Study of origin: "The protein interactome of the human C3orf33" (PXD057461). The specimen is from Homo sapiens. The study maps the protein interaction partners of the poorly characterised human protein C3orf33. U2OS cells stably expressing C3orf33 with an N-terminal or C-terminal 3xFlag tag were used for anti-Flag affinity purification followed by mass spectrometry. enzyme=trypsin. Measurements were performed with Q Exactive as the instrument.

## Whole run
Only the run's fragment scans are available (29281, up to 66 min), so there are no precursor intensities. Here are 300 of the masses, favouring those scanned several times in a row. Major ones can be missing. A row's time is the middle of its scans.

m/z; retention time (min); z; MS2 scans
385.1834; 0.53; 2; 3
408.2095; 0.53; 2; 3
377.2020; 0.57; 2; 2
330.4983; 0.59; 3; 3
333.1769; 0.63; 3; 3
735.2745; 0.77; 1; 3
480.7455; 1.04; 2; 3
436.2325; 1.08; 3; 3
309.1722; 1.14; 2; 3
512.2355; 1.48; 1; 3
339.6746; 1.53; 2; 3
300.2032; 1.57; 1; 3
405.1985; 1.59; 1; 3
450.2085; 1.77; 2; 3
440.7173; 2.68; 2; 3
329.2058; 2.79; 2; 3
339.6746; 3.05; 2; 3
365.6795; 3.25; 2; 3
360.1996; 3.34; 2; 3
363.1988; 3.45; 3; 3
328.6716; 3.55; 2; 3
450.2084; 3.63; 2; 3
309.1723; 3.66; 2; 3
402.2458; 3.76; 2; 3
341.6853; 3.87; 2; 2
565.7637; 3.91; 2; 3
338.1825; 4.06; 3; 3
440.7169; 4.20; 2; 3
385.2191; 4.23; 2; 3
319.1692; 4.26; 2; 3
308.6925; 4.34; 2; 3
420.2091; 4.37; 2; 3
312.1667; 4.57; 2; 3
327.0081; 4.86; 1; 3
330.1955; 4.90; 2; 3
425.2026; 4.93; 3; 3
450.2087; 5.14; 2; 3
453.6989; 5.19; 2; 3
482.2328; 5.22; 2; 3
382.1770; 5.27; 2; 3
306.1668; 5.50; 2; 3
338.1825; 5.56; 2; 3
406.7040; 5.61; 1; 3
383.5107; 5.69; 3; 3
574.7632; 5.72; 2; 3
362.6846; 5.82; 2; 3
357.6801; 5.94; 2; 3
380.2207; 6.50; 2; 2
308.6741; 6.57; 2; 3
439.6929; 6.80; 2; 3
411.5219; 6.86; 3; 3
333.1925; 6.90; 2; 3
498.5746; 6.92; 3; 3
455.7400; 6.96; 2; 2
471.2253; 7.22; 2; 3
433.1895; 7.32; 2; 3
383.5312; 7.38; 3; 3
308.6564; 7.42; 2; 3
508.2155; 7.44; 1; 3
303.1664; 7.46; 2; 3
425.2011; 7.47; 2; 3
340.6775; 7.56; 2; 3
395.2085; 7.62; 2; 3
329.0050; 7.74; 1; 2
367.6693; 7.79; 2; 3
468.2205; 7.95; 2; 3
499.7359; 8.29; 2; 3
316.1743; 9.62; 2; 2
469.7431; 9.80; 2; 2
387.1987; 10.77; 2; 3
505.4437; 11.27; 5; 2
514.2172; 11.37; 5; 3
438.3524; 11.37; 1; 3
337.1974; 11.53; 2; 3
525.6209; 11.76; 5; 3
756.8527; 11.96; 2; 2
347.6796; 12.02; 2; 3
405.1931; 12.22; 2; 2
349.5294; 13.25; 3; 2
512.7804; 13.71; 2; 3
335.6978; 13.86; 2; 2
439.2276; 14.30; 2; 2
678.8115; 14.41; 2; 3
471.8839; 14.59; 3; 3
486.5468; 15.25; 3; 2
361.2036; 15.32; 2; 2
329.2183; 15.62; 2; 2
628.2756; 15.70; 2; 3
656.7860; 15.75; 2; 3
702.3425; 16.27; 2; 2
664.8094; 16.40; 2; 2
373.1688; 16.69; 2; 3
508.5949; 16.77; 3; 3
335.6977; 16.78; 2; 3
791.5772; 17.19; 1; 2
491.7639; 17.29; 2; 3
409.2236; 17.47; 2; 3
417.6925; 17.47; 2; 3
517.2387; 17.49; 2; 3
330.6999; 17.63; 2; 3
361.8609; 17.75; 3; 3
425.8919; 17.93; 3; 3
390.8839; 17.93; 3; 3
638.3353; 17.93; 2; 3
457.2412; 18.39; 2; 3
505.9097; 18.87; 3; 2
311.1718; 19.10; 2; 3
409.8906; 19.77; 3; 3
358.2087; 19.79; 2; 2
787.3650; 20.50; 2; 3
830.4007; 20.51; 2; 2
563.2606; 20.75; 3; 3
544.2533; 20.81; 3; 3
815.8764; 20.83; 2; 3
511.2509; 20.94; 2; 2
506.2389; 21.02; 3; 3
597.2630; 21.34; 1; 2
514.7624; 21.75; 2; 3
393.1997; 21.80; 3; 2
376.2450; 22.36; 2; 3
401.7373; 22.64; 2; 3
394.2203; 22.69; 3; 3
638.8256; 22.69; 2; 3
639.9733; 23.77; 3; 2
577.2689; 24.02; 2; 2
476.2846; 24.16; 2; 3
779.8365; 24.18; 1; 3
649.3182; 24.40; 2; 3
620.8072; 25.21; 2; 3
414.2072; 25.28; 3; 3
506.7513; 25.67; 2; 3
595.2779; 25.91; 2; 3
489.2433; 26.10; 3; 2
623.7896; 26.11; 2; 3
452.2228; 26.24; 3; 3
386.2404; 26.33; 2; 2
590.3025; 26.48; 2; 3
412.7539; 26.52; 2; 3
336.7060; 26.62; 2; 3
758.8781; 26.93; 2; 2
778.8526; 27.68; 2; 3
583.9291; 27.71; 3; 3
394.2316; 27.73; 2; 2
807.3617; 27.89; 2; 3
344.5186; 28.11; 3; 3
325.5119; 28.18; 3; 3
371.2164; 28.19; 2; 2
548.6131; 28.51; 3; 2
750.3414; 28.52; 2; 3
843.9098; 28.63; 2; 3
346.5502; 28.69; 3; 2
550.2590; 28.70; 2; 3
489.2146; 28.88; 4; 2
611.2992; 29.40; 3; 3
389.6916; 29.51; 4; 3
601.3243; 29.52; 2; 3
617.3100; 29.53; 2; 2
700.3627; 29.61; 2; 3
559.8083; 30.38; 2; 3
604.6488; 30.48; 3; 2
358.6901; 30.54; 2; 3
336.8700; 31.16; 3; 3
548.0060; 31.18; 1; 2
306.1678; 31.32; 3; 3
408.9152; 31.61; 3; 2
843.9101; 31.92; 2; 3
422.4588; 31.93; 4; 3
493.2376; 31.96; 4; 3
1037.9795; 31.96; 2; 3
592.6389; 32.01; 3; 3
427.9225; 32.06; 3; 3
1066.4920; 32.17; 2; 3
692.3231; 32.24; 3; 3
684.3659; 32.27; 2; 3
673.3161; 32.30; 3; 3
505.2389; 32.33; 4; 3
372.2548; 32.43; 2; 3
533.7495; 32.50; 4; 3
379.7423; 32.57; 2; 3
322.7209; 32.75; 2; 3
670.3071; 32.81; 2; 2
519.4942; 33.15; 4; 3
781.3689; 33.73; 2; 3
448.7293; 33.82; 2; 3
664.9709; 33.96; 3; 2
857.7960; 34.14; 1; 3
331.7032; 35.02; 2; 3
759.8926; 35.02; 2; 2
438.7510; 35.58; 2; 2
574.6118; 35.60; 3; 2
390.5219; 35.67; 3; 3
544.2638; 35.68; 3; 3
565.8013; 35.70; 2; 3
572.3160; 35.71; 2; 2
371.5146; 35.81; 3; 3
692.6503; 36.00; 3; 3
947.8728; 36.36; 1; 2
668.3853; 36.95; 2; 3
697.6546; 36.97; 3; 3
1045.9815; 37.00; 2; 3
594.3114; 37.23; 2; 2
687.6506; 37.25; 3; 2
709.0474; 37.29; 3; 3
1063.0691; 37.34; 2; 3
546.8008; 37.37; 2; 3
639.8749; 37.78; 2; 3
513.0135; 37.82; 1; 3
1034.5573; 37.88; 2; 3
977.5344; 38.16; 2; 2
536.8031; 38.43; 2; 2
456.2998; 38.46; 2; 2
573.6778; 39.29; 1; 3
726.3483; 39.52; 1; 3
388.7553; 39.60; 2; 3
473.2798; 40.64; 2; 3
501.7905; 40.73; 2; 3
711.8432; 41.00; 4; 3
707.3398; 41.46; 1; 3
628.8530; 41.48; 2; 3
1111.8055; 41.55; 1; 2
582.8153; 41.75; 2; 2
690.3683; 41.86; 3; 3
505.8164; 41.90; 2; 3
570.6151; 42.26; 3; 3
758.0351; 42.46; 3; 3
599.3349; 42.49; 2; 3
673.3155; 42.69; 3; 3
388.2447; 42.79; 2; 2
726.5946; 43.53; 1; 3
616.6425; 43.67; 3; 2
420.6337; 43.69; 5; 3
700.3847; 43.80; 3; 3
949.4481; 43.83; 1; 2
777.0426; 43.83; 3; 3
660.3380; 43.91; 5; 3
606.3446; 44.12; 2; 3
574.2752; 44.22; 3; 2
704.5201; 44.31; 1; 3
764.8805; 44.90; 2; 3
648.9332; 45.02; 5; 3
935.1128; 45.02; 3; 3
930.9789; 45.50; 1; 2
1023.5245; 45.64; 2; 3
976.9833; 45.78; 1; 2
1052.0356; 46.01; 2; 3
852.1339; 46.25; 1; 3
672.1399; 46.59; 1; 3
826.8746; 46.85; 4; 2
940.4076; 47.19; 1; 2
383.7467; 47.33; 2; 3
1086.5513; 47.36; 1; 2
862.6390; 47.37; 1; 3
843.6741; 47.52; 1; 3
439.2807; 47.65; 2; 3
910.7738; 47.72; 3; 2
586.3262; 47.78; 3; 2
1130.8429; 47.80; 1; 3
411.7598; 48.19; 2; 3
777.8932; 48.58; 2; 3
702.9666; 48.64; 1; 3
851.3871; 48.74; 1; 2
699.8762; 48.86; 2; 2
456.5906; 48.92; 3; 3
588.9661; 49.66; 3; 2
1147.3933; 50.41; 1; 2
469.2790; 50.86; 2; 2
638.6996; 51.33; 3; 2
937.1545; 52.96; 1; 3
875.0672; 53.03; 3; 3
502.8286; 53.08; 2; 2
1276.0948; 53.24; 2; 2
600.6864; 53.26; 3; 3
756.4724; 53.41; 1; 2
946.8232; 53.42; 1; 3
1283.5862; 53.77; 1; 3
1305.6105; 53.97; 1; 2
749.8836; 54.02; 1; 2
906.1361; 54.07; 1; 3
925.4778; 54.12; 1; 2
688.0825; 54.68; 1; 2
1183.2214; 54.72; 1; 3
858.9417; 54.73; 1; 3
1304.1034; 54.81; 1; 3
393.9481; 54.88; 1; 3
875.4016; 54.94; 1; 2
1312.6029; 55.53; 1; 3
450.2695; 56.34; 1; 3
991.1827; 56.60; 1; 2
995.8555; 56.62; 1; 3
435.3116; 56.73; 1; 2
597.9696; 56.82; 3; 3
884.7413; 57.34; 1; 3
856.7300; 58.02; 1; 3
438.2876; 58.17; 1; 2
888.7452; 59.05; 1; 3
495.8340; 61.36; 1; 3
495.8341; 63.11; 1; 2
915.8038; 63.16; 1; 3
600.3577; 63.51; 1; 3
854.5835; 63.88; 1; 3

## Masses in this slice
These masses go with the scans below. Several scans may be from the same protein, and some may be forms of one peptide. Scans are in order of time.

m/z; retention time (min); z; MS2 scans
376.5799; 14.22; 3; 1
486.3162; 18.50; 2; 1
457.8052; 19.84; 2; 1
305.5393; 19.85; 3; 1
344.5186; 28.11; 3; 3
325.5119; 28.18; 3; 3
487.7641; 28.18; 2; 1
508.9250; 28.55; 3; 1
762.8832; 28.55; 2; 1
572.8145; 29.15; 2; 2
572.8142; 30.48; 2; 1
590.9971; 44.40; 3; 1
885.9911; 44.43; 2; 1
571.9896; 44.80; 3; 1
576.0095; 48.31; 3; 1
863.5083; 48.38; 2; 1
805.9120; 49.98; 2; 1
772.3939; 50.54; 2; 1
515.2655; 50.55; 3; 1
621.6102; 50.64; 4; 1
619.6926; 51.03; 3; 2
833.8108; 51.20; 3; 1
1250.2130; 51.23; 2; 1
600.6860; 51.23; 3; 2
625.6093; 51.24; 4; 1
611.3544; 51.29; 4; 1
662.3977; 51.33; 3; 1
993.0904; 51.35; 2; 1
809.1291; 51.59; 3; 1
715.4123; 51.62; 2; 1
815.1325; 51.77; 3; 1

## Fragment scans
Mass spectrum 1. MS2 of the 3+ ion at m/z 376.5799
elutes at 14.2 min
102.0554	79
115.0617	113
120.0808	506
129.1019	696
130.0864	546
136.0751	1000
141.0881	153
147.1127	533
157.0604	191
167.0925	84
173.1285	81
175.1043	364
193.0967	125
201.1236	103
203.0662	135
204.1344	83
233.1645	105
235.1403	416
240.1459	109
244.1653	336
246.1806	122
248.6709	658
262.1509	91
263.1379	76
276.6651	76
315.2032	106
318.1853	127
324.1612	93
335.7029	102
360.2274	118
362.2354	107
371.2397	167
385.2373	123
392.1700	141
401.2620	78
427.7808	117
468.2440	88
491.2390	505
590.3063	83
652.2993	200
Proposed sequence: RGLGK[+57.0215]TVLVK
Certainty: uncertain, 50%
Alternative assignments: [+57.0215]-RGLGKTVLVK - outside chance, 20%; other - outside chance, 30%
Assigned peaks under the best match: 129.1019 [y1-H2O]; 130.0864 [y1-NH3]; 147.1127 [y1]; 246.1806 [y2]; 276.6651 [b5-NH3^2]; 335.7029 [b6^2]; 385.2373 [b7^2]; 401.2620 [y7^2]

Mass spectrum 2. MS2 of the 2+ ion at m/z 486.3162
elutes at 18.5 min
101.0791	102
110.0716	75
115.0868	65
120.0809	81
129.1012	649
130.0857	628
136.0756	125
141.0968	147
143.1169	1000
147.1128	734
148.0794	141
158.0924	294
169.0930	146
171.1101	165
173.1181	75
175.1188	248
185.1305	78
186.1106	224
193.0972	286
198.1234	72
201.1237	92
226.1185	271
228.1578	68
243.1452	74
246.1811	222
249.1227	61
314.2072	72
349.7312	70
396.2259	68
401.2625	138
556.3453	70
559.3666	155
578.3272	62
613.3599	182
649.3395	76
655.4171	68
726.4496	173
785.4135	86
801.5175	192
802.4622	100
Proposed sequence: GLGK[+57.0215]TVLVK
Certainty: uncertain, 55%
Alternative assignments: other - uncertain, 45%
Assigned peaks: 129.1012 [y1-H2O]; 130.0857 [y1-NH3]; 143.1169 [a2]; 147.1128 [y1]; 171.1101 [b2]; 198.1234 [b4-H2O^2]; 201.1237 [internal TV]; 243.1452 [internal GK[+57.0215]]; 246.1811 [y2]; 314.2072 [internal TVL]; 396.2259 [b4-NH3]; 401.2625 [y7^2]; 613.3599 [b6]; 726.4496 [b7]; 801.5175 [y7]

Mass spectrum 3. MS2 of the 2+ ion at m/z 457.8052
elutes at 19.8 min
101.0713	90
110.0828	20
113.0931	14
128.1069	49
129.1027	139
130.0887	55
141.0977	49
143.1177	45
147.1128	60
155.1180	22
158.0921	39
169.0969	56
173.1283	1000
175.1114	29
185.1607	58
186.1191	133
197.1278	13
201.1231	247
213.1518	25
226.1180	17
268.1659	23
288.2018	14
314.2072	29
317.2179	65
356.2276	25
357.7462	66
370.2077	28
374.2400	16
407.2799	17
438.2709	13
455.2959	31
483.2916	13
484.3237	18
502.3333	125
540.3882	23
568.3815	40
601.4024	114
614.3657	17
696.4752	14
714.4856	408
Proposed sequence: TVLVK[+57.0215]GLK
Certainty: uncertain, 50%
Alternative assignments: other - uncertain, 50%
Assigned peaks: 129.1027 [y1-H2O]; 147.1128 [y1]; 173.1283 [a2]; 201.1231 [b2]; 314.2072 [b3]; 317.2179 [y3]; 356.2276 [internal K[+57.0215]GL]; 357.7462 [y6^2]; 407.2799 [y7^2]; 455.2959 [internal LVK[+57.0215]G]; 484.3237 [y4-H2O]; 502.3333 [y4]; 601.4024 [y5]; 714.4856 [y6]

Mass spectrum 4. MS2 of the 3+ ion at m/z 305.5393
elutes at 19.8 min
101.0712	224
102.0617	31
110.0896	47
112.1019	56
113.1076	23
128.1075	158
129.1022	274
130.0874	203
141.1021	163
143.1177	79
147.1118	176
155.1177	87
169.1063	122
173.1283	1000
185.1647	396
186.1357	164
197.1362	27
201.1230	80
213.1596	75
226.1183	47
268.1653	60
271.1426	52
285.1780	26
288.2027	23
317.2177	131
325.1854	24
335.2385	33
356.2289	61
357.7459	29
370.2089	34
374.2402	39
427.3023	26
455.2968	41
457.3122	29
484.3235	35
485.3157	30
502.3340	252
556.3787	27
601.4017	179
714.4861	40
Proposed sequence: TVLVK[+57.0215]GLK
Certainty: uncertain, 50%
Alternative assignments: other - uncertain, 50%
Assigned peaks: 129.1022 [y1-H2O]; 130.0874 [y1-NH3]; 147.1118 [y1]; 173.1283 [a2]; 185.1647 [internal VL-CO]; 201.1230 [b2]; 213.1596 [internal VL]; 317.2177 [y3]; 356.2289 [internal K[+57.0215]GL]; 357.7459 [y6^2]; 455.2968 [internal LVK[+57.0215]G]; 484.3235 [y4-H2O]; 502.3340 [y4]; 601.4017 [y5]; 714.4861 [y6]

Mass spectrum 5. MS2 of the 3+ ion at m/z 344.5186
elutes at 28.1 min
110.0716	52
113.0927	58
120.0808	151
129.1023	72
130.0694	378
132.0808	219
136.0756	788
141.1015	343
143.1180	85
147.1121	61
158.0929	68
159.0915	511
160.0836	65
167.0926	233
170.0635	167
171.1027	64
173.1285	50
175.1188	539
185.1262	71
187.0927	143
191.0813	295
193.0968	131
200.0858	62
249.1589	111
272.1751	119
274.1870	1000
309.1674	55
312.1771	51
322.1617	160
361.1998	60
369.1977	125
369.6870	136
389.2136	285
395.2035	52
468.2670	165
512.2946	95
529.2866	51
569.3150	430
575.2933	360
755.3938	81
Proposed sequence: IYWTVH[+57.0215]R
Certainty: favoured, 75%
Alternative assignments: other - outside chance, 25%
Assigned peaks: 110.0716 [imm. H]; 136.0756 [imm. Y]; 158.0929 [y1-NH3]; 159.0915 [imm. W]; 175.1188 [y1]; 249.1589 [a2]; 369.1977 [y2]; 369.6870 [y5-NH3^2]; 395.2035 [internal TVH[+57.0215]]; 468.2670 [y3]; 569.3150 [y4]; 755.3938 [y5]

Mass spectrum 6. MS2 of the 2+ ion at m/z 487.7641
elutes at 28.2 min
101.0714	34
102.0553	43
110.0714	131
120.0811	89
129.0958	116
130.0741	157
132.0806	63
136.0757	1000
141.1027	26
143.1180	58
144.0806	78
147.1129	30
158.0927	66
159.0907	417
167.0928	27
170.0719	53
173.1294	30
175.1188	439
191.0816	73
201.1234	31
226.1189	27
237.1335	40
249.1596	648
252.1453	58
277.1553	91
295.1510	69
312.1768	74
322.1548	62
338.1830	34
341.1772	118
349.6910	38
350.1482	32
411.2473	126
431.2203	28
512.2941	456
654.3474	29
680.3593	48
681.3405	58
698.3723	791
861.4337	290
Proposed sequence: IYWTVHR
Certainty: secure, 99%
Alternative assignments: none close
Assigned peaks: 110.0714 [imm. H]; 136.0757 [imm. Y]; 158.0927 [y1-NH3]; 159.0907 [imm. W]; 173.1294 [internal TV-CO]; 175.1188 [y1]; 201.1234 [internal TV]; 237.1335 [internal VH]; 249.1596 [a2]; 277.1553 [b2]; 295.1510 [y2-NH3]; 312.1768 [y2]; 322.1548 [internal YW-CO]; 338.1830 [internal TVH]; 341.1772 [y5-NH3^2]; 349.6910 [y5^2]; 350.1482 [internal YW]; 411.2473 [y3]; 431.2203 [y6^2]; 512.2941 [y4]; 680.3593 [y5-H2O]; 681.3405 [y5-NH3]; 698.3723 [y5]; 861.4337 [y6]

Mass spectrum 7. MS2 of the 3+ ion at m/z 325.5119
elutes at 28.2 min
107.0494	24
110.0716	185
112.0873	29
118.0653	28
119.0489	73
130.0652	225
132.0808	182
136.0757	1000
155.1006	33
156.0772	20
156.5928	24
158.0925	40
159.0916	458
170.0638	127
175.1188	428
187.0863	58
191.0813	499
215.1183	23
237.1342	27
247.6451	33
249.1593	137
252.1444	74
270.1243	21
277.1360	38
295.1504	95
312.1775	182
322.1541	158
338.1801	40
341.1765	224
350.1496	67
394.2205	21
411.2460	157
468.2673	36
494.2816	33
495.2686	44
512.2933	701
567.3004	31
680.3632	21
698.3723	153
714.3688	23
Same neutral mass as scan 6, in a different charge state and at about the same time. The peaks in common include that scan's y1, y2, y3, y4 and y5.
Proposed sequence: IYWTVHR
Certainty: secure, 99%
Alternative assignments: none close
Assigned peaks: 110.0716 [imm. H]; 112.0873 [imm. R-NH3]; 136.0757 [imm. Y]; 156.5928 [y2^2]; 158.0925 [y1-NH3]; 159.0916 [imm. W]; 175.1188 [y1]; 237.1342 [internal VH]; 247.6451 [y4-H2O^2]; 249.1593 [a2]; 295.1504 [y2-NH3]; 312.1775 [y2]; 322.1541 [internal YW-CO]; 338.1801 [internal TVH]; 341.1765 [y5-NH3^2]; 350.1496 [internal YW]; 394.2205 [y3-NH3]; 411.2460 [y3]; 494.2816 [y4-H2O]; 495.2686 [y4-NH3]; 512.2933 [y4]; 680.3632 [y5-H2O]; 698.3723 [y5]

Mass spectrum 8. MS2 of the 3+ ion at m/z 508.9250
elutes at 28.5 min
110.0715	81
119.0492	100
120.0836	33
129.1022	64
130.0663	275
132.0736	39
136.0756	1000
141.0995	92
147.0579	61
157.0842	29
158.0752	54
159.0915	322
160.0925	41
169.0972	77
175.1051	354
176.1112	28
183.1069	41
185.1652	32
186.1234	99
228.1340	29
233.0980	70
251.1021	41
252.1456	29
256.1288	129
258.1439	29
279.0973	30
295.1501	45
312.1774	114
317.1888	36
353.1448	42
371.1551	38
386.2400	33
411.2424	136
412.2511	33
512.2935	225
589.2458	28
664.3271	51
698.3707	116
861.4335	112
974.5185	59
Proposed sequence: [+57.0215]-YDSKIYWTVHR
Certainty: uncertain, 50%
Alternative assignments: YDSK[+57.0215]IYWTVHR - outside chance, 25%; other - outside chance, 25%
Assigned peaks under the best match: 110.0715 [imm. H]; 136.0756 [imm. Y]; 159.0915 [imm. W]; 295.1501 [y2-NH3]; 312.1774 [y2]; 411.2424 [y3]; 512.2935 [y4]; 664.3271 [b5]; 698.3707 [y5]; 861.4335 [y6]; 974.5185 [y7]

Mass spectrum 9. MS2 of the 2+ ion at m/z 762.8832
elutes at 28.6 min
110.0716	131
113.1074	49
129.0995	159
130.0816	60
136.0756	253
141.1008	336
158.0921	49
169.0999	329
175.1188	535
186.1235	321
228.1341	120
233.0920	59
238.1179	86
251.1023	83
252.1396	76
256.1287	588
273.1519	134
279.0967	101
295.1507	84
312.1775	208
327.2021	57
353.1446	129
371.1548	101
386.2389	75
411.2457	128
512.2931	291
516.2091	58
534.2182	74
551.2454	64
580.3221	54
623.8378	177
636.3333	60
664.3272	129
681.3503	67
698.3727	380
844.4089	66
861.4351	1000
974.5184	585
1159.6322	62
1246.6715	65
Relative to scan 7, the neutral mass is about 550.24 Da heavier. Shared peaks include scan 7's y1, y2, y3, y4 and y5.
Proposed sequence: YDSK[+57.0215]IYWTVHR
Certainty: probable, 90%
Alternative assignments: none close
Assigned peaks: 110.0716 [imm. H]; 136.0756 [imm. Y]; 158.0921 [y1-NH3]; 175.1188 [y1]; 251.1023 [a2]; 279.0967 [b2]; 295.1507 [y2-NH3]; 312.1775 [y2]; 386.2389 [internal SK[+57.0215]I]; 411.2457 [y3]; 512.2931 [y4]; 534.2182 [b4-NH3]; 551.2454 [b4]; 580.3221 [y8^2]; 623.8378 [y9^2]; 636.3333 [a5]; 664.3272 [b5]; 681.3503 [y10^2]; 698.3727 [y5]; 844.4089 [y6-NH3]; 861.4351 [y6]; 974.5184 [y7]; 1159.6322 [y8]; 1246.6715 [y9]

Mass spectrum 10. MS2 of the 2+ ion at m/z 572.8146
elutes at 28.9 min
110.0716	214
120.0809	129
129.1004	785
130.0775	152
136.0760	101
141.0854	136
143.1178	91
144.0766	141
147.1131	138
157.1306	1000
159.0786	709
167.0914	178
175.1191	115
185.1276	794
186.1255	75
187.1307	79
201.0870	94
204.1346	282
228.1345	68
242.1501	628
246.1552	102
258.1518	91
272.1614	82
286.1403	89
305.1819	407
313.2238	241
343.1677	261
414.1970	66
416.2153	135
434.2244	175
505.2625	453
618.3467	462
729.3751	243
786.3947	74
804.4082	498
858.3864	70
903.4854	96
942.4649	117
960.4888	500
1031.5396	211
Proposed sequence: LAGVE[+57.0215]LAETGK
Certainty: probable, 90%
Alternative assignments: none close
Assigned peaks: 147.1131 [y1]; 185.1276 [b2]; 186.1255 [y2-H2O]; 201.0870 [internal AE]; 204.1346 [y2]; 228.1345 [internal AGV]; 242.1501 [b3]; 286.1403 [internal VE[+57.0215]]; 305.1819 [y3]; 414.1970 [internal AGVE[+57.0215]]; 416.2153 [y4-H2O]; 434.2244 [y4]; 505.2625 [y5]; 618.3467 [y6]; 786.3947 [y7-H2O]; 804.4082 [y7]; 903.4854 [y8]; 1031.5396 [y10]

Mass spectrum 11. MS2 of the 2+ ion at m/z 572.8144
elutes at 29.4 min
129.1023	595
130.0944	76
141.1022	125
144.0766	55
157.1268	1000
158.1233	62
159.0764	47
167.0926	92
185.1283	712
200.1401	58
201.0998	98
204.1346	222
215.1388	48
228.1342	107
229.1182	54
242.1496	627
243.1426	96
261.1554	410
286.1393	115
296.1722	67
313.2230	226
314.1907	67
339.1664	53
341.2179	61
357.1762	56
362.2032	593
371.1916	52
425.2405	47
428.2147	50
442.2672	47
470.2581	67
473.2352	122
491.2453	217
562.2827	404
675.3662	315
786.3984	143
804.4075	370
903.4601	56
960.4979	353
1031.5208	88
Proposed sequence: none found

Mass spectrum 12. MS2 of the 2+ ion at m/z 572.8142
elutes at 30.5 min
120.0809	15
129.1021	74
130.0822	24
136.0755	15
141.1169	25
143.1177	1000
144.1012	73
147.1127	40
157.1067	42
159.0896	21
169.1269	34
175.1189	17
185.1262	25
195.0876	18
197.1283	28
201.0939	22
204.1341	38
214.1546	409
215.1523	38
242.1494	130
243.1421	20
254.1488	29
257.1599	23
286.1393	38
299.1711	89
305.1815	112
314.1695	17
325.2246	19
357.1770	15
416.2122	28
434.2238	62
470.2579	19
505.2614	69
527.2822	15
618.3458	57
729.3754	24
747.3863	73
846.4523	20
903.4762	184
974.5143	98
Same precursor as scan 10, but 2 min later. A modification may sit on another residue here, which would move the fragments between the two sites. The peaks in common include that scan's y1, y2, y3, y4, y5 and y6.
Proposed sequence: [+57.0215]-LAGVELAETGK
Certainty: probable, 85%
Alternative assignments: other - outside chance, 15%
Assigned peaks: 129.1021 [y1-H2O]; 143.1177 [a1]; 147.1127 [y1]; 185.1262 [internal LA]; 204.1341 [y2]; 214.1546 [a2]; 242.1494 [b2]; 286.1393 [internal GVE]; 299.1711 [b3]; 305.1815 [y3]; 314.1695 [internal ELA]; 357.1770 [internal AGVE]; 416.2122 [y4-H2O]; 434.2238 [y4]; 505.2614 [y5]; 527.2822 [b5]; 618.3458 [y6]; 729.3754 [y7-H2O]; 747.3863 [y7]; 846.4523 [y8]; 903.4762 [y9]; 974.5143 [y10]

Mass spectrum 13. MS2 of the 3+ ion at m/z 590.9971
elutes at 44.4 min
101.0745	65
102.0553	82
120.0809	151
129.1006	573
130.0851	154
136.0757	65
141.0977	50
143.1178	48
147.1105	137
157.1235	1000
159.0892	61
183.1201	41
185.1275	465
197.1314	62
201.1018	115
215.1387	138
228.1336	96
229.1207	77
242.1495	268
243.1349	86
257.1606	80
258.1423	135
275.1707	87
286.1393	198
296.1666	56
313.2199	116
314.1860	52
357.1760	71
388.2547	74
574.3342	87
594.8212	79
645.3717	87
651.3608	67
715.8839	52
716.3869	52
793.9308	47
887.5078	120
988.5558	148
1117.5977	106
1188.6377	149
Against scan 10, this peptide measures about 626.35 Da heavier. The peaks in common include that scan's b2, b3 and y1.
Proposed sequence: LAGVELAETGK[+57.0215]AWLQK
Certainty: favoured, 75%
Alternative assignments: other - outside chance, 25%
Assigned peaks: 102.0553 [imm. E]; 129.1006 [y1-H2O]; 130.0851 [y1-NH3]; 147.1105 [y1]; 159.0892 [imm. W]; 185.1275 [b2]; 215.1387 [internal EL-CO]; 228.1336 [internal AGV]; 242.1495 [b3]; 243.1349 [internal EL]; 257.1606 [y2-H2O]; 258.1423 [y2-NH3]; 275.1707 [y2]; 286.1393 [internal GVE]; 357.1760 [internal AGVE]; 388.2547 [y3]; 574.3342 [y4]; 594.8212 [y10^2]; 645.3717 [y5]; 651.3608 [y11^2]; 715.8839 [y12^2]; 716.3869 [y12^2+i]; 793.9308 [y14^2]; 887.5078 [y7]; 988.5558 [y8]; 1117.5977 [y9]; 1188.6377 [y10]

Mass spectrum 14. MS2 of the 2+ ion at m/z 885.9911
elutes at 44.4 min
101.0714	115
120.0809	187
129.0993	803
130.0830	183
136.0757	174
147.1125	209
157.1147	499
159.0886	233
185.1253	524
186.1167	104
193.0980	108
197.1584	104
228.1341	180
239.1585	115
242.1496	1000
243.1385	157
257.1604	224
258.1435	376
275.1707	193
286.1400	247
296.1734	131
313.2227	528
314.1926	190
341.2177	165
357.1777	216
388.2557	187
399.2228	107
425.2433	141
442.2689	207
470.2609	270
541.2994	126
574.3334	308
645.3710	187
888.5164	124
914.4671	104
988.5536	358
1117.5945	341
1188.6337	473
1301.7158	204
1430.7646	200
Relative to scan 10, the neutral mass is about 626.35 Da heavier. The peaks in common include that scan's b2, b3 and y1. Shifted by that mass: scan 10's y7 to 1430.7646 (y12 here).
Proposed sequence: LAGVELAETGK[+57.0215]AWLQK
Certainty: favoured, 70%
Alternative assignments: other - outside chance, 30%
Assigned peaks: 101.0714 [imm. Q]; 147.1125 [y1]; 185.1253 [b2]; 228.1341 [internal AGV]; 242.1496 [b3]; 257.1604 [y2-H2O]; 258.1435 [y2-NH3]; 275.1707 [y2]; 286.1400 [internal GVE]; 313.2227 [a4]; 341.2177 [b4]; 357.1777 [internal AGVE]; 388.2557 [y3]; 399.2228 [internal GVEL]; 470.2609 [b5]; 574.3334 [y4]; 645.3710 [y5]; 988.5536 [y8]; 1117.5945 [y9]; 1188.6337 [y10]; 1301.7158 [y11]; 1430.7646 [y12]

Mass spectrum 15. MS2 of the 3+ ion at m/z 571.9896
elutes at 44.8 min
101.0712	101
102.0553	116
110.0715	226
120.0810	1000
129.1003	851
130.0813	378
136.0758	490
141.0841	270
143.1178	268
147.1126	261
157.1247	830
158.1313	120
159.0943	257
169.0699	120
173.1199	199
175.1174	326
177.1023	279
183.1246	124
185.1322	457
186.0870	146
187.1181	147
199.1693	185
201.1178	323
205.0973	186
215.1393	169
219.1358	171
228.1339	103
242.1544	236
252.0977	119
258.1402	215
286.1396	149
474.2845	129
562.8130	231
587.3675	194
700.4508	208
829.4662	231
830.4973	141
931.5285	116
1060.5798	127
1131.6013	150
Relative to scan 10, this peptide measures about 569.33 Da heavier. Recurring here: scan 10's b2, b3 and y1.
Proposed sequence: LAGVELAETGKAWLQK
Certainty: probable, 90%
Alternative assignments: none close
Assigned peaks: 101.0712 [imm. Q]; 102.0553 [imm. E]; 147.1126 [y1]; 159.0943 [imm. W]; 185.1322 [b2]; 242.1544 [b3]; 258.1402 [y2-NH3]; 830.4973 [y7]; 931.5285 [y8]; 1060.5798 [y9]; 1131.6013 [y10]

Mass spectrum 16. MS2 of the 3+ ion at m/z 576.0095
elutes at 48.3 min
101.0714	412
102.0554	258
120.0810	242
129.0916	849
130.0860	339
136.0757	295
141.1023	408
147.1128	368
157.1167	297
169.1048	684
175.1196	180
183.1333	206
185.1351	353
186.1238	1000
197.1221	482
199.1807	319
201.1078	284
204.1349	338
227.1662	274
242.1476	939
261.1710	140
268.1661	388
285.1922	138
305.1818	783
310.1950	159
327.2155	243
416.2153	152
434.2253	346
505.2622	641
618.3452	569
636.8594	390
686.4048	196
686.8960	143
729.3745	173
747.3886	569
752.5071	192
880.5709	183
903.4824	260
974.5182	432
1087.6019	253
Compared with scan 10, the neutral mass is about 581.39 Da heavier. The peaks in common include that scan's y1, y2, y3, y4, y5 and y6.
Proposed sequence: GALLVK[+57.0215]LAGVELAETGK
Certainty: probable, 90%
Alternative assignments: none close
Assigned peaks: 101.0714 [a2]; 102.0554 [imm. E]; 130.0860 [y1-NH3]; 147.1128 [y1]; 186.1238 [y2-H2O]; 204.1349 [y2]; 242.1476 [b3]; 285.1922 [internal VK[+57.0215]]; 305.1818 [y3]; 416.2153 [y4-H2O]; 434.2253 [y4]; 505.2622 [y5]; 618.3452 [y6]; 636.8594 [y12^2]; 686.4048 [y13^2]; 729.3745 [y7-H2O]; 747.3886 [y7]; 752.5071 [b7]; 880.5709 [b9]; 903.4824 [y9]; 974.5182 [y10]; 1087.6019 [y11]

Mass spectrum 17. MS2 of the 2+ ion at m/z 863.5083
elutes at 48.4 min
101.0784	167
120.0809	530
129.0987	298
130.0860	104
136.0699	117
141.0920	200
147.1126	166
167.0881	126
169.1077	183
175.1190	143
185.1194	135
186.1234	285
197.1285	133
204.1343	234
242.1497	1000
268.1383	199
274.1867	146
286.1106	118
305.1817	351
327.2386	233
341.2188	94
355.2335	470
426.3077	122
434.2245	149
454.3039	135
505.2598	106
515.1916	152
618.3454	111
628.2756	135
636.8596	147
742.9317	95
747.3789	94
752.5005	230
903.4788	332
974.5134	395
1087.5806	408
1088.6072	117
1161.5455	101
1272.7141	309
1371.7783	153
Same neutral mass as scan 16, in a different charge state and at about the same time. Shared peaks include that scan's y2, y3, y4, y5, y6, y9, y10 and y12^2.
Proposed sequence: GALLVK[+57.0215]LAGVELAETGK
Certainty: favoured, 75%
Alternative assignments: other - outside chance, 25%
Assigned peaks: 130.0860 [y1-NH3]; 147.1126 [y1]; 186.1234 [y2-H2O]; 204.1343 [y2]; 242.1497 [b3]; 305.1817 [y3]; 327.2386 [a4]; 341.2188 [internal LAGV]; 355.2335 [b4]; 426.3077 [a5]; 434.2245 [y4]; 454.3039 [b5]; 505.2598 [y5]; 618.3454 [y6]; 636.8596 [y12^2]; 742.9317 [y14^2]; 752.5005 [b7]; 903.4788 [y9]; 974.5134 [y10]; 1272.7141 [y12]; 1371.7783 [y13]

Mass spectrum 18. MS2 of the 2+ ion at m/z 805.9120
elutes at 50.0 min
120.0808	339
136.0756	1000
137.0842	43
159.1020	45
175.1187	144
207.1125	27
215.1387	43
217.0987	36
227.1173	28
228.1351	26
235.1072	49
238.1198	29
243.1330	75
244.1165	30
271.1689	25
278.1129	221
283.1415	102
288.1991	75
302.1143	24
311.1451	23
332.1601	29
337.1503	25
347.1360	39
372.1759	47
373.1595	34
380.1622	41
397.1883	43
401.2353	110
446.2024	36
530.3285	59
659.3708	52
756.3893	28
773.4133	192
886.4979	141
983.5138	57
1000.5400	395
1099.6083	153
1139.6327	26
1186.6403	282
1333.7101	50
Proposed sequence: GGYFSVNLNEEILR
Certainty: secure, 99%
Alternative assignments: none close
Assigned peaks: 120.0808 [imm. F]; 136.0756 [imm. Y]; 175.1187 [y1]; 207.1125 [internal FS-CO]; 215.1387 [internal EI-CO]; 217.0987 [internal FS-H2O]; 228.1351 [internal NL]; 235.1072 [internal FS]; 243.1330 [internal EI]; 278.1129 [b3]; 288.1991 [y2]; 372.1759 [internal EEI]; 530.3285 [y4]; 659.3708 [y5]; 756.3893 [y6-NH3]; 773.4133 [y6]; 886.4979 [y7]; 983.5138 [y8-NH3]; 1000.5400 [y8]; 1099.6083 [y9]; 1186.6403 [y10]; 1333.7101 [y11]

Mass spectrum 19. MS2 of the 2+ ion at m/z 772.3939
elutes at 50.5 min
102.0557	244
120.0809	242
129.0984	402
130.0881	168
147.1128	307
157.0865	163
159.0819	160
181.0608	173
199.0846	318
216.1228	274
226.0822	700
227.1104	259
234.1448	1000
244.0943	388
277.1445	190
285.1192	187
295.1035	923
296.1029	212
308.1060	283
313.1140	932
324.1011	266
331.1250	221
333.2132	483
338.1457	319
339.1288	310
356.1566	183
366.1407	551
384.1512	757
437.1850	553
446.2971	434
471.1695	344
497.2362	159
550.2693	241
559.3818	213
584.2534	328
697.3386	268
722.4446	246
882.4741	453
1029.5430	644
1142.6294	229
Proposed sequence: ENSALFC[+57.0215]YLLVSK
Certainty: secure, 99%
Alternative assignments: none close
Assigned peaks: 102.0557 [a1]; 120.0809 [imm. F]; 130.0881 [y1-NH3]; 147.1128 [y1]; 226.0822 [b2-H2O]; 234.1448 [y2]; 244.0943 [b2]; 308.1060 [internal FC[+57.0215]]; 313.1140 [b3-H2O]; 324.1011 [internal C[+57.0215]Y]; 331.1250 [b3]; 333.2132 [y3]; 384.1512 [b4-H2O]; 437.1850 [internal C[+57.0215]YL]; 446.2971 [y4]; 471.1695 [internal FC[+57.0215]Y]; 497.2362 [b5-H2O]; 550.2693 [internal C[+57.0215]YLL]; 559.3818 [y5]; 584.2534 [internal LFC[+57.0215]Y]; 722.4446 [y6]; 882.4741 [y7]; 1029.5430 [y8]; 1142.6294 [y9]

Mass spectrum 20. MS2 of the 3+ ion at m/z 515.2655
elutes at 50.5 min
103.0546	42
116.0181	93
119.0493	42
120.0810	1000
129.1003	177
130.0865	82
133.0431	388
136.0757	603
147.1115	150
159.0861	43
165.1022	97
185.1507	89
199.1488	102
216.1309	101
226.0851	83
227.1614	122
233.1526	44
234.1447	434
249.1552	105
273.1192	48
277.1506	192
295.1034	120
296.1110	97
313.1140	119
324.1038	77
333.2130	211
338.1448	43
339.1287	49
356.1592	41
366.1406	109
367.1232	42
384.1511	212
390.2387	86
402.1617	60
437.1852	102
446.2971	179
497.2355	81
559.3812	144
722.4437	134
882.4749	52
The same neutral mass as scan 19, at another charge and at about the same time. Recurring here: that scan's y1, y2, y3, y4, y5, y6 and y7.
Proposed sequence: ENSALFC[+57.0215]YLLVSK
Certainty: secure, 99%
Alternative assignments: none close
Assigned peaks: 120.0810 [imm. F]; 130.0865 [y1-NH3]; 133.0431 [imm. C(cam)]; 136.0757 [imm. Y]; 147.1115 [y1]; 226.0851 [b2-H2O]; 234.1447 [y2]; 273.1192 [internal NSA]; 313.1140 [b3-H2O]; 324.1038 [internal C[+57.0215]Y]; 333.2130 [y3]; 384.1511 [b4-H2O]; 390.2387 [internal YLL]; 402.1617 [b4]; 437.1852 [internal C[+57.0215]YL]; 446.2971 [y4]; 497.2355 [b5-H2O]; 559.3812 [y5]; 722.4437 [y6]; 882.4749 [y7]

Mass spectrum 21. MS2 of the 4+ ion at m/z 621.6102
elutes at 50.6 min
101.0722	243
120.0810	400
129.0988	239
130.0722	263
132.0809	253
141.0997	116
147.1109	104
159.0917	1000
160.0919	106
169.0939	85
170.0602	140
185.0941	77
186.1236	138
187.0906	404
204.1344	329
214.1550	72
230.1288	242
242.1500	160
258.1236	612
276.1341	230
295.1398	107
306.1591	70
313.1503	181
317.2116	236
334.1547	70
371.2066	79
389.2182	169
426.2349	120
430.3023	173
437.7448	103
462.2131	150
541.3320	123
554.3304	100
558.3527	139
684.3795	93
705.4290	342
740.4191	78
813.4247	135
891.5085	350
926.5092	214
Proposed sequence: AWLQK[+57.0215]ELKPSQLLWFQLLGK
Certainty: uncertain, 50%
Alternative assignments: AWLQKE[+57.0215]LKPSQLLWFQLLGK - outside chance, 25%; other - outside chance, 25%
Assigned peaks under the best match: 101.0722 [imm. Q]; 120.0810 [imm. F]; 147.1109 [y1]; 159.0917 [imm. W]; 186.1236 [y2-H2O]; 204.1344 [y2]; 214.1550 [internal LQ-CO]; 230.1288 [a2]; 242.1500 [internal LQ]; 258.1236 [b2]; 276.1341 [internal FQ]; 295.1398 [internal PSQ-H2O]; 306.1591 [internal WF-CO]; 313.1503 [internal PSQ]; 334.1547 [internal WF]; 371.2066 [b3]; 389.2182 [internal FQL]; 426.2349 [internal PSQL]; 430.3023 [y4]; 437.7448 [y7-NH3^2]; 462.2131 [internal WFQ]; 541.3320 [y5-NH3]; 684.3795 [b5]; 705.4290 [y6]; 740.4191 [b12^2]; 813.4247 [b6]; 891.5085 [y7]; 926.5092 [b7]

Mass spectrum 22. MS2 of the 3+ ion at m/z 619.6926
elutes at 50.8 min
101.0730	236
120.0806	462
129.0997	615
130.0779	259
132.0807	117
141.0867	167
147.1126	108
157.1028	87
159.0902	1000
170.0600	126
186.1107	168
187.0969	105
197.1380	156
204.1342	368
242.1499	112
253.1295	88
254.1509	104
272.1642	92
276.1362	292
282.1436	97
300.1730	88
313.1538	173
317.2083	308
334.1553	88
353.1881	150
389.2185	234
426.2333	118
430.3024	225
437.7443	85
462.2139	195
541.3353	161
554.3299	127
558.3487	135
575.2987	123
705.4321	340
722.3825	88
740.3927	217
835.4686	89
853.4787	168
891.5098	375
Proposed sequence: [+57.0215]-ELKPSQLLWFQLLGK
Certainty: uncertain, 55%
Alternative assignments: E[+57.0215]LKPSQLLWFQLLGK - outside chance, 15%; other - outside chance, 30%
Assigned peaks under the best match: 120.0806 [imm. F]; 147.1126 [y1]; 159.0902 [imm. W]; 204.1342 [y2]; 242.1499 [internal QL]; 254.1509 [b4-H2O^2]; 276.1362 [internal FQ]; 282.1436 [b2-H2O]; 300.1730 [internal LW]; 334.1553 [internal WF]; 389.2185 [internal FQL]; 426.2333 [internal PSQL]; 430.3024 [y4]; 437.7443 [y7-NH3^2]; 462.2139 [internal WFQ]; 541.3353 [y5-NH3]; 575.2987 [internal LWFQ]; 705.4321 [y6]; 722.3825 [b6-H2O]; 740.3927 [b6]; 835.4686 [b7-H2O]; 853.4787 [b7]; 891.5098 [y7]

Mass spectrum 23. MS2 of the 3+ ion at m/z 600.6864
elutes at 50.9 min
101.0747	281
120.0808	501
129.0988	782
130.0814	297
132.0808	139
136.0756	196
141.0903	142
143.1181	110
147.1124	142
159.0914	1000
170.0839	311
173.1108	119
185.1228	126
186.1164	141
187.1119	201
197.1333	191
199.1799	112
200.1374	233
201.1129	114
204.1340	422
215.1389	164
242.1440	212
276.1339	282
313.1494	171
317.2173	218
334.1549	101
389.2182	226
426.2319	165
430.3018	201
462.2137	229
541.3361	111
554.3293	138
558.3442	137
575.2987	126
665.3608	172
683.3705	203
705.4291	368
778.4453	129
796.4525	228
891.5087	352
Proposed sequence: ELKPSQLLWFQLLGK
Certainty: secure, 99%
Alternative assignments: none close
Assigned peaks: 120.0808 [imm. F]; 147.1124 [y1]; 159.0914 [imm. W]; 186.1164 [b3^2]; 204.1340 [y2]; 215.1389 [a2]; 276.1339 [internal FQ]; 313.1494 [internal PSQ]; 317.2173 [y3]; 334.1549 [internal WF]; 389.2182 [internal FQL]; 426.2319 [internal PSQL]; 430.3018 [y4]; 462.2137 [internal WFQ]; 541.3361 [y5-NH3]; 575.2987 [internal LWFQ]; 665.3608 [b6-H2O]; 683.3705 [b6]; 705.4291 [y6]; 778.4453 [b7-H2O]; 796.4525 [b7]; 891.5087 [y7]

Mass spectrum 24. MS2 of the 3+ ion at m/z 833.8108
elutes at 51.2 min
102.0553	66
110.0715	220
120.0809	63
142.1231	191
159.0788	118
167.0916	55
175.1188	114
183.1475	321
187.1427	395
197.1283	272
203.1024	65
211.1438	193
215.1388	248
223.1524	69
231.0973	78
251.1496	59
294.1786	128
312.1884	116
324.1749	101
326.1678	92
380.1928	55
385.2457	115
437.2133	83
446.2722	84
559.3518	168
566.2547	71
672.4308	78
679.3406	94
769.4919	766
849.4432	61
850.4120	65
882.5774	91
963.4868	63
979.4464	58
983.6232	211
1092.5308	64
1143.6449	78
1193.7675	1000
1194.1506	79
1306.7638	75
Proposed sequence: ITENGLEIEH[+57.0215]IPITLPIIASLR
Certainty: outside chance, 25%
Alternative assignments: ITENGLE[+57.0215]IEHIPITLPIIASLR - outside chance, 5%; ITENGLEIE[+57.0215]HIPITLPIIASLR - outside chance, 5%; other - favoured, 65%
Assigned peaks under the best match: 102.0553 [imm. E]; 110.0715 [imm. H]; 175.1188 [y1]; 183.1475 [internal IP-CO]; 187.1427 [a2]; 197.1283 [b2-H2O]; 203.1024 [internal TE-CO]; 211.1438 [internal IP]; 215.1388 [b2]; 231.0973 [internal TE]; 326.1678 [b3-H2O]; 385.2457 [y7^2]; 437.2133 [internal IEH[+57.0215]]; 446.2722 [y4]; 559.3518 [y5]; 566.2547 [internal EIEH[+57.0215]]; 769.4919 [y7]; 882.5774 [y8]; 983.6232 [y9]; 1193.7675 [y11]

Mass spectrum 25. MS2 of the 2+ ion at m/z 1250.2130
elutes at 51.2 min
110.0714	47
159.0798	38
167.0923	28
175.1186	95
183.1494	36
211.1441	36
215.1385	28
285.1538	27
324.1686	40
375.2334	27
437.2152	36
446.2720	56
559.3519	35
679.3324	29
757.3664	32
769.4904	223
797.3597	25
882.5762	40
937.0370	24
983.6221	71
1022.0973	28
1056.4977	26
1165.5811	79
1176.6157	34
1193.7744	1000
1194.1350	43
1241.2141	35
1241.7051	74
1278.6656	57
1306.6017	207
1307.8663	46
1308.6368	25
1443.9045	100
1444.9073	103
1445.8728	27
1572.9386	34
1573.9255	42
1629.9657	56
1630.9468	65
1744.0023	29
Proposed sequence: ITENGLEIE[+57.0215]HIPITLPIIASLR
Certainty: uncertain, 50%
Alternative assignments: [+57.0215]-ITENGLEIEHIPITLPIIASLR - outside chance, 5%; ITENGLE[+57.0215]IEHIPITLPIIASLR - outside chance, 5%; ITE[+57.0215]NGLEIEHIPITLPIIASLR - outside chance, 5%; other - outside chance, 35%
Assigned peaks under the best match: 110.0714 [imm. H]; 175.1186 [y1]; 183.1494 [internal IP-CO]; 211.1441 [internal IP]; 215.1385 [b2]; 285.1538 [internal NGL]; 375.2334 [y3]; 437.2152 [internal IE[+57.0215]H]; 446.2720 [y4]; 559.3519 [y5]; 757.3664 [b7]; 769.4904 [y7]; 882.5762 [y8]; 983.6221 [y9]; 1241.2141 [precursor-H2O^2]; 1241.7051 [precursor-NH3^2]; 1443.9045 [y13]; 1444.9073 [y13+i]; 1629.9657 [y14]

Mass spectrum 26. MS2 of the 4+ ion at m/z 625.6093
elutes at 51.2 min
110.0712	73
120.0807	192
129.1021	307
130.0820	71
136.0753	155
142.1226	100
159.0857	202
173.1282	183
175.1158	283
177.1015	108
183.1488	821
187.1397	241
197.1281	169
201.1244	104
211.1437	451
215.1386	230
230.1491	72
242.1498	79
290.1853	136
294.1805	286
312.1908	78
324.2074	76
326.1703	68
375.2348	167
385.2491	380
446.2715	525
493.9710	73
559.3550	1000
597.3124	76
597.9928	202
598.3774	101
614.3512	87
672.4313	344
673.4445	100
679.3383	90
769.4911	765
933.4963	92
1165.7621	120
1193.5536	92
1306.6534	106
Proposed sequence: none found

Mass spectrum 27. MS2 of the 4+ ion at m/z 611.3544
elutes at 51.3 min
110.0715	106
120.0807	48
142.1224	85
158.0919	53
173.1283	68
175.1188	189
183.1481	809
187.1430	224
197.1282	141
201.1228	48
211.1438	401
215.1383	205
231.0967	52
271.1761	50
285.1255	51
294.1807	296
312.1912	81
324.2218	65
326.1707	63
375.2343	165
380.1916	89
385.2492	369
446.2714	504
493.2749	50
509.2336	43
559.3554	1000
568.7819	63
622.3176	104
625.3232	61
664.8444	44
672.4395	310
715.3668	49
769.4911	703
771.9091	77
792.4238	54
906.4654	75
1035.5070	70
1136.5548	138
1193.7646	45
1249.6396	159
Proposed sequence: ITENGLEIEHIPITLPIIASLR
Certainty: probable, 90%
Alternative assignments: none close
Assigned peaks: 110.0715 [imm. H]; 158.0919 [y1-NH3]; 173.1283 [internal SL-CO]; 175.1188 [y1]; 183.1481 [internal IP-CO]; 187.1430 [a2]; 197.1282 [b2-H2O]; 201.1228 [internal SL]; 211.1438 [internal IP]; 215.1383 [b2]; 231.0967 [internal TE]; 271.1761 [y2-NH3]; 294.1807 [internal PIT-H2O]; 312.1912 [internal PIT]; 326.1707 [b3-H2O]; 375.2343 [y3]; 380.1916 [internal IEH]; 385.2492 [y7^2]; 446.2714 [y4]; 493.2749 [internal IEHI]; 509.2336 [internal EIEH]; 559.3554 [y5]; 568.7819 [b10^2]; 625.3232 [b11^2]; 664.8444 [b12-H2O^2]; 672.4395 [y6]; 769.4911 [y7]; 771.9091 [b14-H2O^2]; 1136.5548 [b10]; 1193.7646 [y11]; 1249.6396 [b11]

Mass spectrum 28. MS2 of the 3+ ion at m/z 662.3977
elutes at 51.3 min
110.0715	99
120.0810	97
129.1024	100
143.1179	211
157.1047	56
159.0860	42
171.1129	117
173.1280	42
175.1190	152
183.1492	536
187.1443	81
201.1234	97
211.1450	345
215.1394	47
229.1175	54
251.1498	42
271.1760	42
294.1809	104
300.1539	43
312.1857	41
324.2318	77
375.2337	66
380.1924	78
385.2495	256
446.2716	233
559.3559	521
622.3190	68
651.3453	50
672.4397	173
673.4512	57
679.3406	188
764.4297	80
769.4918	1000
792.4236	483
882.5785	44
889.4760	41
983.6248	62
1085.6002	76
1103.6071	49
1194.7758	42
Compared with scan 27, this peptide measures about 457.22 Da lighter. Recurring here: scan 27's y1, y3, y4, y5, y6, y7 and y7^2. Moved by the same mass: that scan's b10 to 679.3406 (b6 here), b11 to 792.4236 (b7 here).
Proposed sequence: GLEIEHIPITLPIIASLR
Certainty: secure, 99%
Alternative assignments: none close
Assigned peaks: 110.0715 [imm. H]; 143.1179 [a2]; 171.1129 [b2]; 173.1280 [internal SL-CO]; 175.1190 [y1]; 183.1492 [internal IP-CO]; 187.1443 [internal IT-CO]; 201.1234 [internal SL]; 211.1450 [internal IP]; 215.1394 [internal IT]; 251.1498 [internal HI]; 271.1760 [y2-NH3]; 300.1539 [b3]; 375.2337 [y3]; 380.1924 [internal IEH]; 385.2495 [y7^2]; 446.2716 [y4]; 559.3559 [y5]; 651.3453 [a6]; 672.4397 [y6]; 679.3406 [b6]; 764.4297 [a7]; 769.4918 [y7]; 792.4236 [b7]; 882.5785 [y8]; 889.4760 [b8]; 983.6248 [y9]; 1085.6002 [b10-H2O]; 1103.6071 [b10]

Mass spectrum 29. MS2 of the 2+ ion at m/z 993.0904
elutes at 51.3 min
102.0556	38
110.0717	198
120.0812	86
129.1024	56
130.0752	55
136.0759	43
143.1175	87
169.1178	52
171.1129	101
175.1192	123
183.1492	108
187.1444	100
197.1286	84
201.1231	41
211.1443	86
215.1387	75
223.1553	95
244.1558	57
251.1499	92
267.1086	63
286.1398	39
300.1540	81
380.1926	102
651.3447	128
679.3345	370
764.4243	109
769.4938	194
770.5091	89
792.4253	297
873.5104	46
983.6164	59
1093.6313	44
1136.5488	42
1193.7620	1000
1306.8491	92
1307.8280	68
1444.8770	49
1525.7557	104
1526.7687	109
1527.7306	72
The same neutral mass as scan 28, in a different charge state and at about the same time. Recurring here: that scan's b2, b3, b6, b7, y1, y7 and y9.
Proposed sequence: GLEIEHIPITLPIIASLR
Certainty: probable, 90%
Alternative assignments: none close
Assigned peaks: 102.0556 [imm. E]; 110.0717 [imm. H]; 143.1175 [a2]; 171.1129 [b2]; 175.1192 [y1]; 183.1492 [internal IP-CO]; 187.1444 [internal IT-CO]; 197.1286 [internal IT-H2O]; 201.1231 [internal SL]; 211.1443 [internal IP]; 215.1387 [internal IT]; 223.1553 [internal HI-CO]; 251.1499 [internal HI]; 267.1086 [internal EH]; 300.1540 [b3]; 380.1926 [internal IEH]; 651.3447 [a6]; 679.3345 [b6]; 769.4938 [y7]; 792.4253 [b7]; 983.6164 [y9]; 1193.7620 [y11]; 1306.8491 [y12]

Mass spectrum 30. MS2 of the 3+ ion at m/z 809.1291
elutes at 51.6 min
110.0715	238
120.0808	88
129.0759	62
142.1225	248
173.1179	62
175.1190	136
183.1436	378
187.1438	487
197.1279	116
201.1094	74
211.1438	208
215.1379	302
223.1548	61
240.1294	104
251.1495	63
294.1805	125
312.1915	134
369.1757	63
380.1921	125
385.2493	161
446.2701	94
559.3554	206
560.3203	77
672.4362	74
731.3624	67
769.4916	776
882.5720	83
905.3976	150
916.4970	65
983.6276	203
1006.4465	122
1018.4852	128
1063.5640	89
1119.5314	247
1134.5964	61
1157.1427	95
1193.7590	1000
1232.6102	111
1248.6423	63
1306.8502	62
Proposed sequence: ITEN[-17.0265]GLEIEHIPITLPIIASLR
Certainty: outside chance, 35%
Alternative assignments: other - favoured, 65%
Assigned peaks: 110.0715 [imm. H]; 175.1190 [y1]; 187.1438 [a2]; 197.1279 [b2-H2O]; 211.1438 [internal IP]; 215.1379 [b2]; 223.1548 [internal HI-CO]; 251.1495 [internal HI]; 294.1805 [internal PIT-H2O]; 312.1915 [internal PIT]; 380.1921 [internal IEH]; 385.2493 [y7^2]; 446.2701 [y4]; 559.3554 [y5]; 672.4362 [y6]; 769.4916 [y7]; 882.5720 [y8]; 983.6276 [y9]; 1119.5314 [b10]; 1193.7590 [y11]; 1232.6102 [b11]; 1306.8502 [y12]

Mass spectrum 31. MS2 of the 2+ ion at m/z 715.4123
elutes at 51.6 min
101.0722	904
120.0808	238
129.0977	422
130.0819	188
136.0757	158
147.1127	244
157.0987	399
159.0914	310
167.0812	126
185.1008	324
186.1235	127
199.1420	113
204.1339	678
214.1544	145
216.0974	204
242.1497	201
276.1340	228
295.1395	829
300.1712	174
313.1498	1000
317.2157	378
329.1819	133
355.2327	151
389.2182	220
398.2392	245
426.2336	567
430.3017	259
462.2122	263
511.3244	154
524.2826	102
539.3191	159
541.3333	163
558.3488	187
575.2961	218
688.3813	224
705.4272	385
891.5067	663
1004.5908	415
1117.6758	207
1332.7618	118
Against scan 23, this peptide measures about 370.23 Da lighter. Shared peaks include that scan's y1, y2, y3, y4, y6 and y7. Shifted by that mass: that scan's b6 to 313.1498 (b3 here), b7 to 426.2336 (b4 here).
Proposed sequence: PSQLLWFQLLGK
Certainty: secure, 99%
Alternative assignments: none close
Assigned peaks: 101.0722 [imm. Q]; 120.0808 [imm. F]; 147.1127 [y1]; 157.0987 [a2]; 159.0914 [imm. W]; 167.0812 [b2-H2O]; 186.1235 [y2-H2O]; 204.1339 [y2]; 214.1544 [internal QL-CO]; 216.0974 [internal SQ]; 242.1497 [internal QL]; 276.1340 [internal FQ]; 295.1395 [b3-H2O]; 300.1712 [internal LW]; 313.1498 [b3]; 317.2157 [y3]; 329.1819 [internal SQL]; 355.2327 [internal QLL]; 389.2182 [internal FQL]; 398.2392 [a4]; 426.2336 [b4]; 430.3017 [y4]; 462.2122 [internal WFQ]; 511.3244 [a5]; 539.3191 [b5]; 541.3333 [y5-NH3]; 575.2961 [internal LWFQ]; 705.4272 [y6]; 891.5067 [y7]; 1004.5908 [y8]; 1117.6758 [y9]; 1332.7618 [y11]

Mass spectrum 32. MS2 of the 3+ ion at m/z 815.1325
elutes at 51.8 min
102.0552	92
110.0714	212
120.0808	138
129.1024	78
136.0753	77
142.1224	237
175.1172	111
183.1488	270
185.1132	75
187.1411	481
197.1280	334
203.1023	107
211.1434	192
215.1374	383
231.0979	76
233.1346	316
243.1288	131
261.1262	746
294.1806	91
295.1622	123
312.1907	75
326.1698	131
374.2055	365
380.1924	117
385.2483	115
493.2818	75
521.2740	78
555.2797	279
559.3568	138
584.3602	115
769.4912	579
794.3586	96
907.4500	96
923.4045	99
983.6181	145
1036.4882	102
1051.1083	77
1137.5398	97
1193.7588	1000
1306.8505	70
Compared with scan 27, the neutral mass is about 0.99 Da heavier. Recurring here: that scan's b2, y1, y5, y7, y7^2 and y11. Shifted by that mass: scan 27's b10 to 1137.5398.
Proposed sequence: ITEN[+0.9840]GLEIEHIPITLPIIASLR
Certainty: favoured, 80%
Alternative assignments: other - outside chance, 20%
Assigned peaks: 102.0552 [imm. E]; 110.0714 [imm. H]; 175.1172 [y1]; 183.1488 [internal IP-CO]; 187.1411 [a2]; 197.1280 [b2-H2O]; 203.1023 [internal TE-CO]; 211.1434 [internal IP]; 215.1374 [b2]; 231.0979 [internal TE]; 294.1806 [internal PIT-H2O]; 312.1907 [internal PIT]; 326.1698 [b3-H2O]; 380.1924 [internal IEH]; 385.2483 [y7^2]; 559.3568 [y5]; 769.4912 [y7]; 983.6181 [y9]; 1137.5398 [b10]; 1193.7588 [y11]; 1306.8505 [y12]

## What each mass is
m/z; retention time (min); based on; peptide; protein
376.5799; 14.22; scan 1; RGLGK[+57.0215]TVLVK (uncertain); C3orf33, if the peptide is right
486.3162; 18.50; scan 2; GLGK[+57.0215]TVLVK (uncertain); C3orf33, if the peptide is right
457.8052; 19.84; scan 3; TVLVK[+57.0215]GLK (only a guess); C3orf33, if the peptide is right
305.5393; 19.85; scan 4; TVLVK[+57.0215]GLK (uncertain); C3orf33, if the peptide is right
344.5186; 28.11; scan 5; IYWTVH[+57.0215]R (uncertain); C3orf33 (or a close relative), if the peptide is right
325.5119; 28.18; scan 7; IYWTVHR; C3orf33 (or a close relative)
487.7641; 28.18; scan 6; IYWTVHR; C3orf33 (or a close relative)
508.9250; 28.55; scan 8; [+57.0215]-YDSKIYWTVHR (only a guess); C3orf33, if the peptide is right
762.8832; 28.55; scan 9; YDSK[+57.0215]IYWTVHR; C3orf33
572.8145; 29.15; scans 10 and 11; LAGVE[+57.0215]LAETGK; C3orf33
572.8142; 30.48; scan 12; [+57.0215]-LAGVELAETGK; C3orf33
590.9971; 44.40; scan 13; LAGVELAETGK[+57.0215]AWLQK (uncertain); C3orf33, if the peptide is right
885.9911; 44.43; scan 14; LAGVELAETGK[+57.0215]AWLQK (uncertain); C3orf33, if the peptide is right
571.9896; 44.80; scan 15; LAGVELAETGKAWLQK; C3orf33
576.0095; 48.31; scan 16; GALLVK[+57.0215]LAGVELAETGK; C3orf33
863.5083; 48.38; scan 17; GALLVK[+57.0215]LAGVELAETGK (uncertain); C3orf33, if the peptide is right
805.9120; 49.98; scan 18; GGYFSVNLNEEILR; C3orf33
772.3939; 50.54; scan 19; ENSALFC[+57.0215]YLLVSK; C3orf33
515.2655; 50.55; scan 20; ENSALFC[+57.0215]YLLVSK; C3orf33
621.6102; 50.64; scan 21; AWLQK[+57.0215]ELKPSQLLWFQLLGK (only a guess); C3orf33, if the peptide is right
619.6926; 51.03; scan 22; [+57.0215]-ELKPSQLLWFQLLGK (uncertain); C3orf33, if the peptide is right
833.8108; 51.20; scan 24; ITENGLEIEH[+57.0215]IPITLPIIASLR (only a guess); C3orf33, if the peptide is right
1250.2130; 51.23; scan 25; ITENGLEIE[+57.0215]HIPITLPIIASLR (uncertain); C3orf33, if the peptide is right
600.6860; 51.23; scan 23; ELKPSQLLWFQLLGK; C3orf33
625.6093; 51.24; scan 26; unassigned; -
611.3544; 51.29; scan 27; ITENGLEIEHIPITLPIIASLR; C3orf33
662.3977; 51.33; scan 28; GLEIEHIPITLPIIASLR; C3orf33
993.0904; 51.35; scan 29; GLEIEHIPITLPIIASLR; C3orf33
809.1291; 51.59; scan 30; ITEN[-17.0265]GLEIEHIPITLPIIASLR (only a guess); C3orf33, if the peptide is right
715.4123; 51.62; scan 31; PSQLLWFQLLGK; C3orf33
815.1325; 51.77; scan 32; ITEN[+0.9840]GLEIEHIPITLPIIASLR (uncertain); C3orf33, if the peptide is right

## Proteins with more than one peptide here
- Scans 6, 7, 9, 10, 12, 15, 16, 18, 19, 20, 23, 27, 28, 29 and 31: 11 peptides of Protein C3orf33 (C3orf33, Q6P1S2). These scans cover residues 86-107, 112-175 and 189-199 of its 294 residues. 1 of the peptides could also come from a close relative. Scans 1, 2, 3, 4, 5, 8, 13, 14, 17, 21, 22, 24, 25, 30 and 32 may belong here too.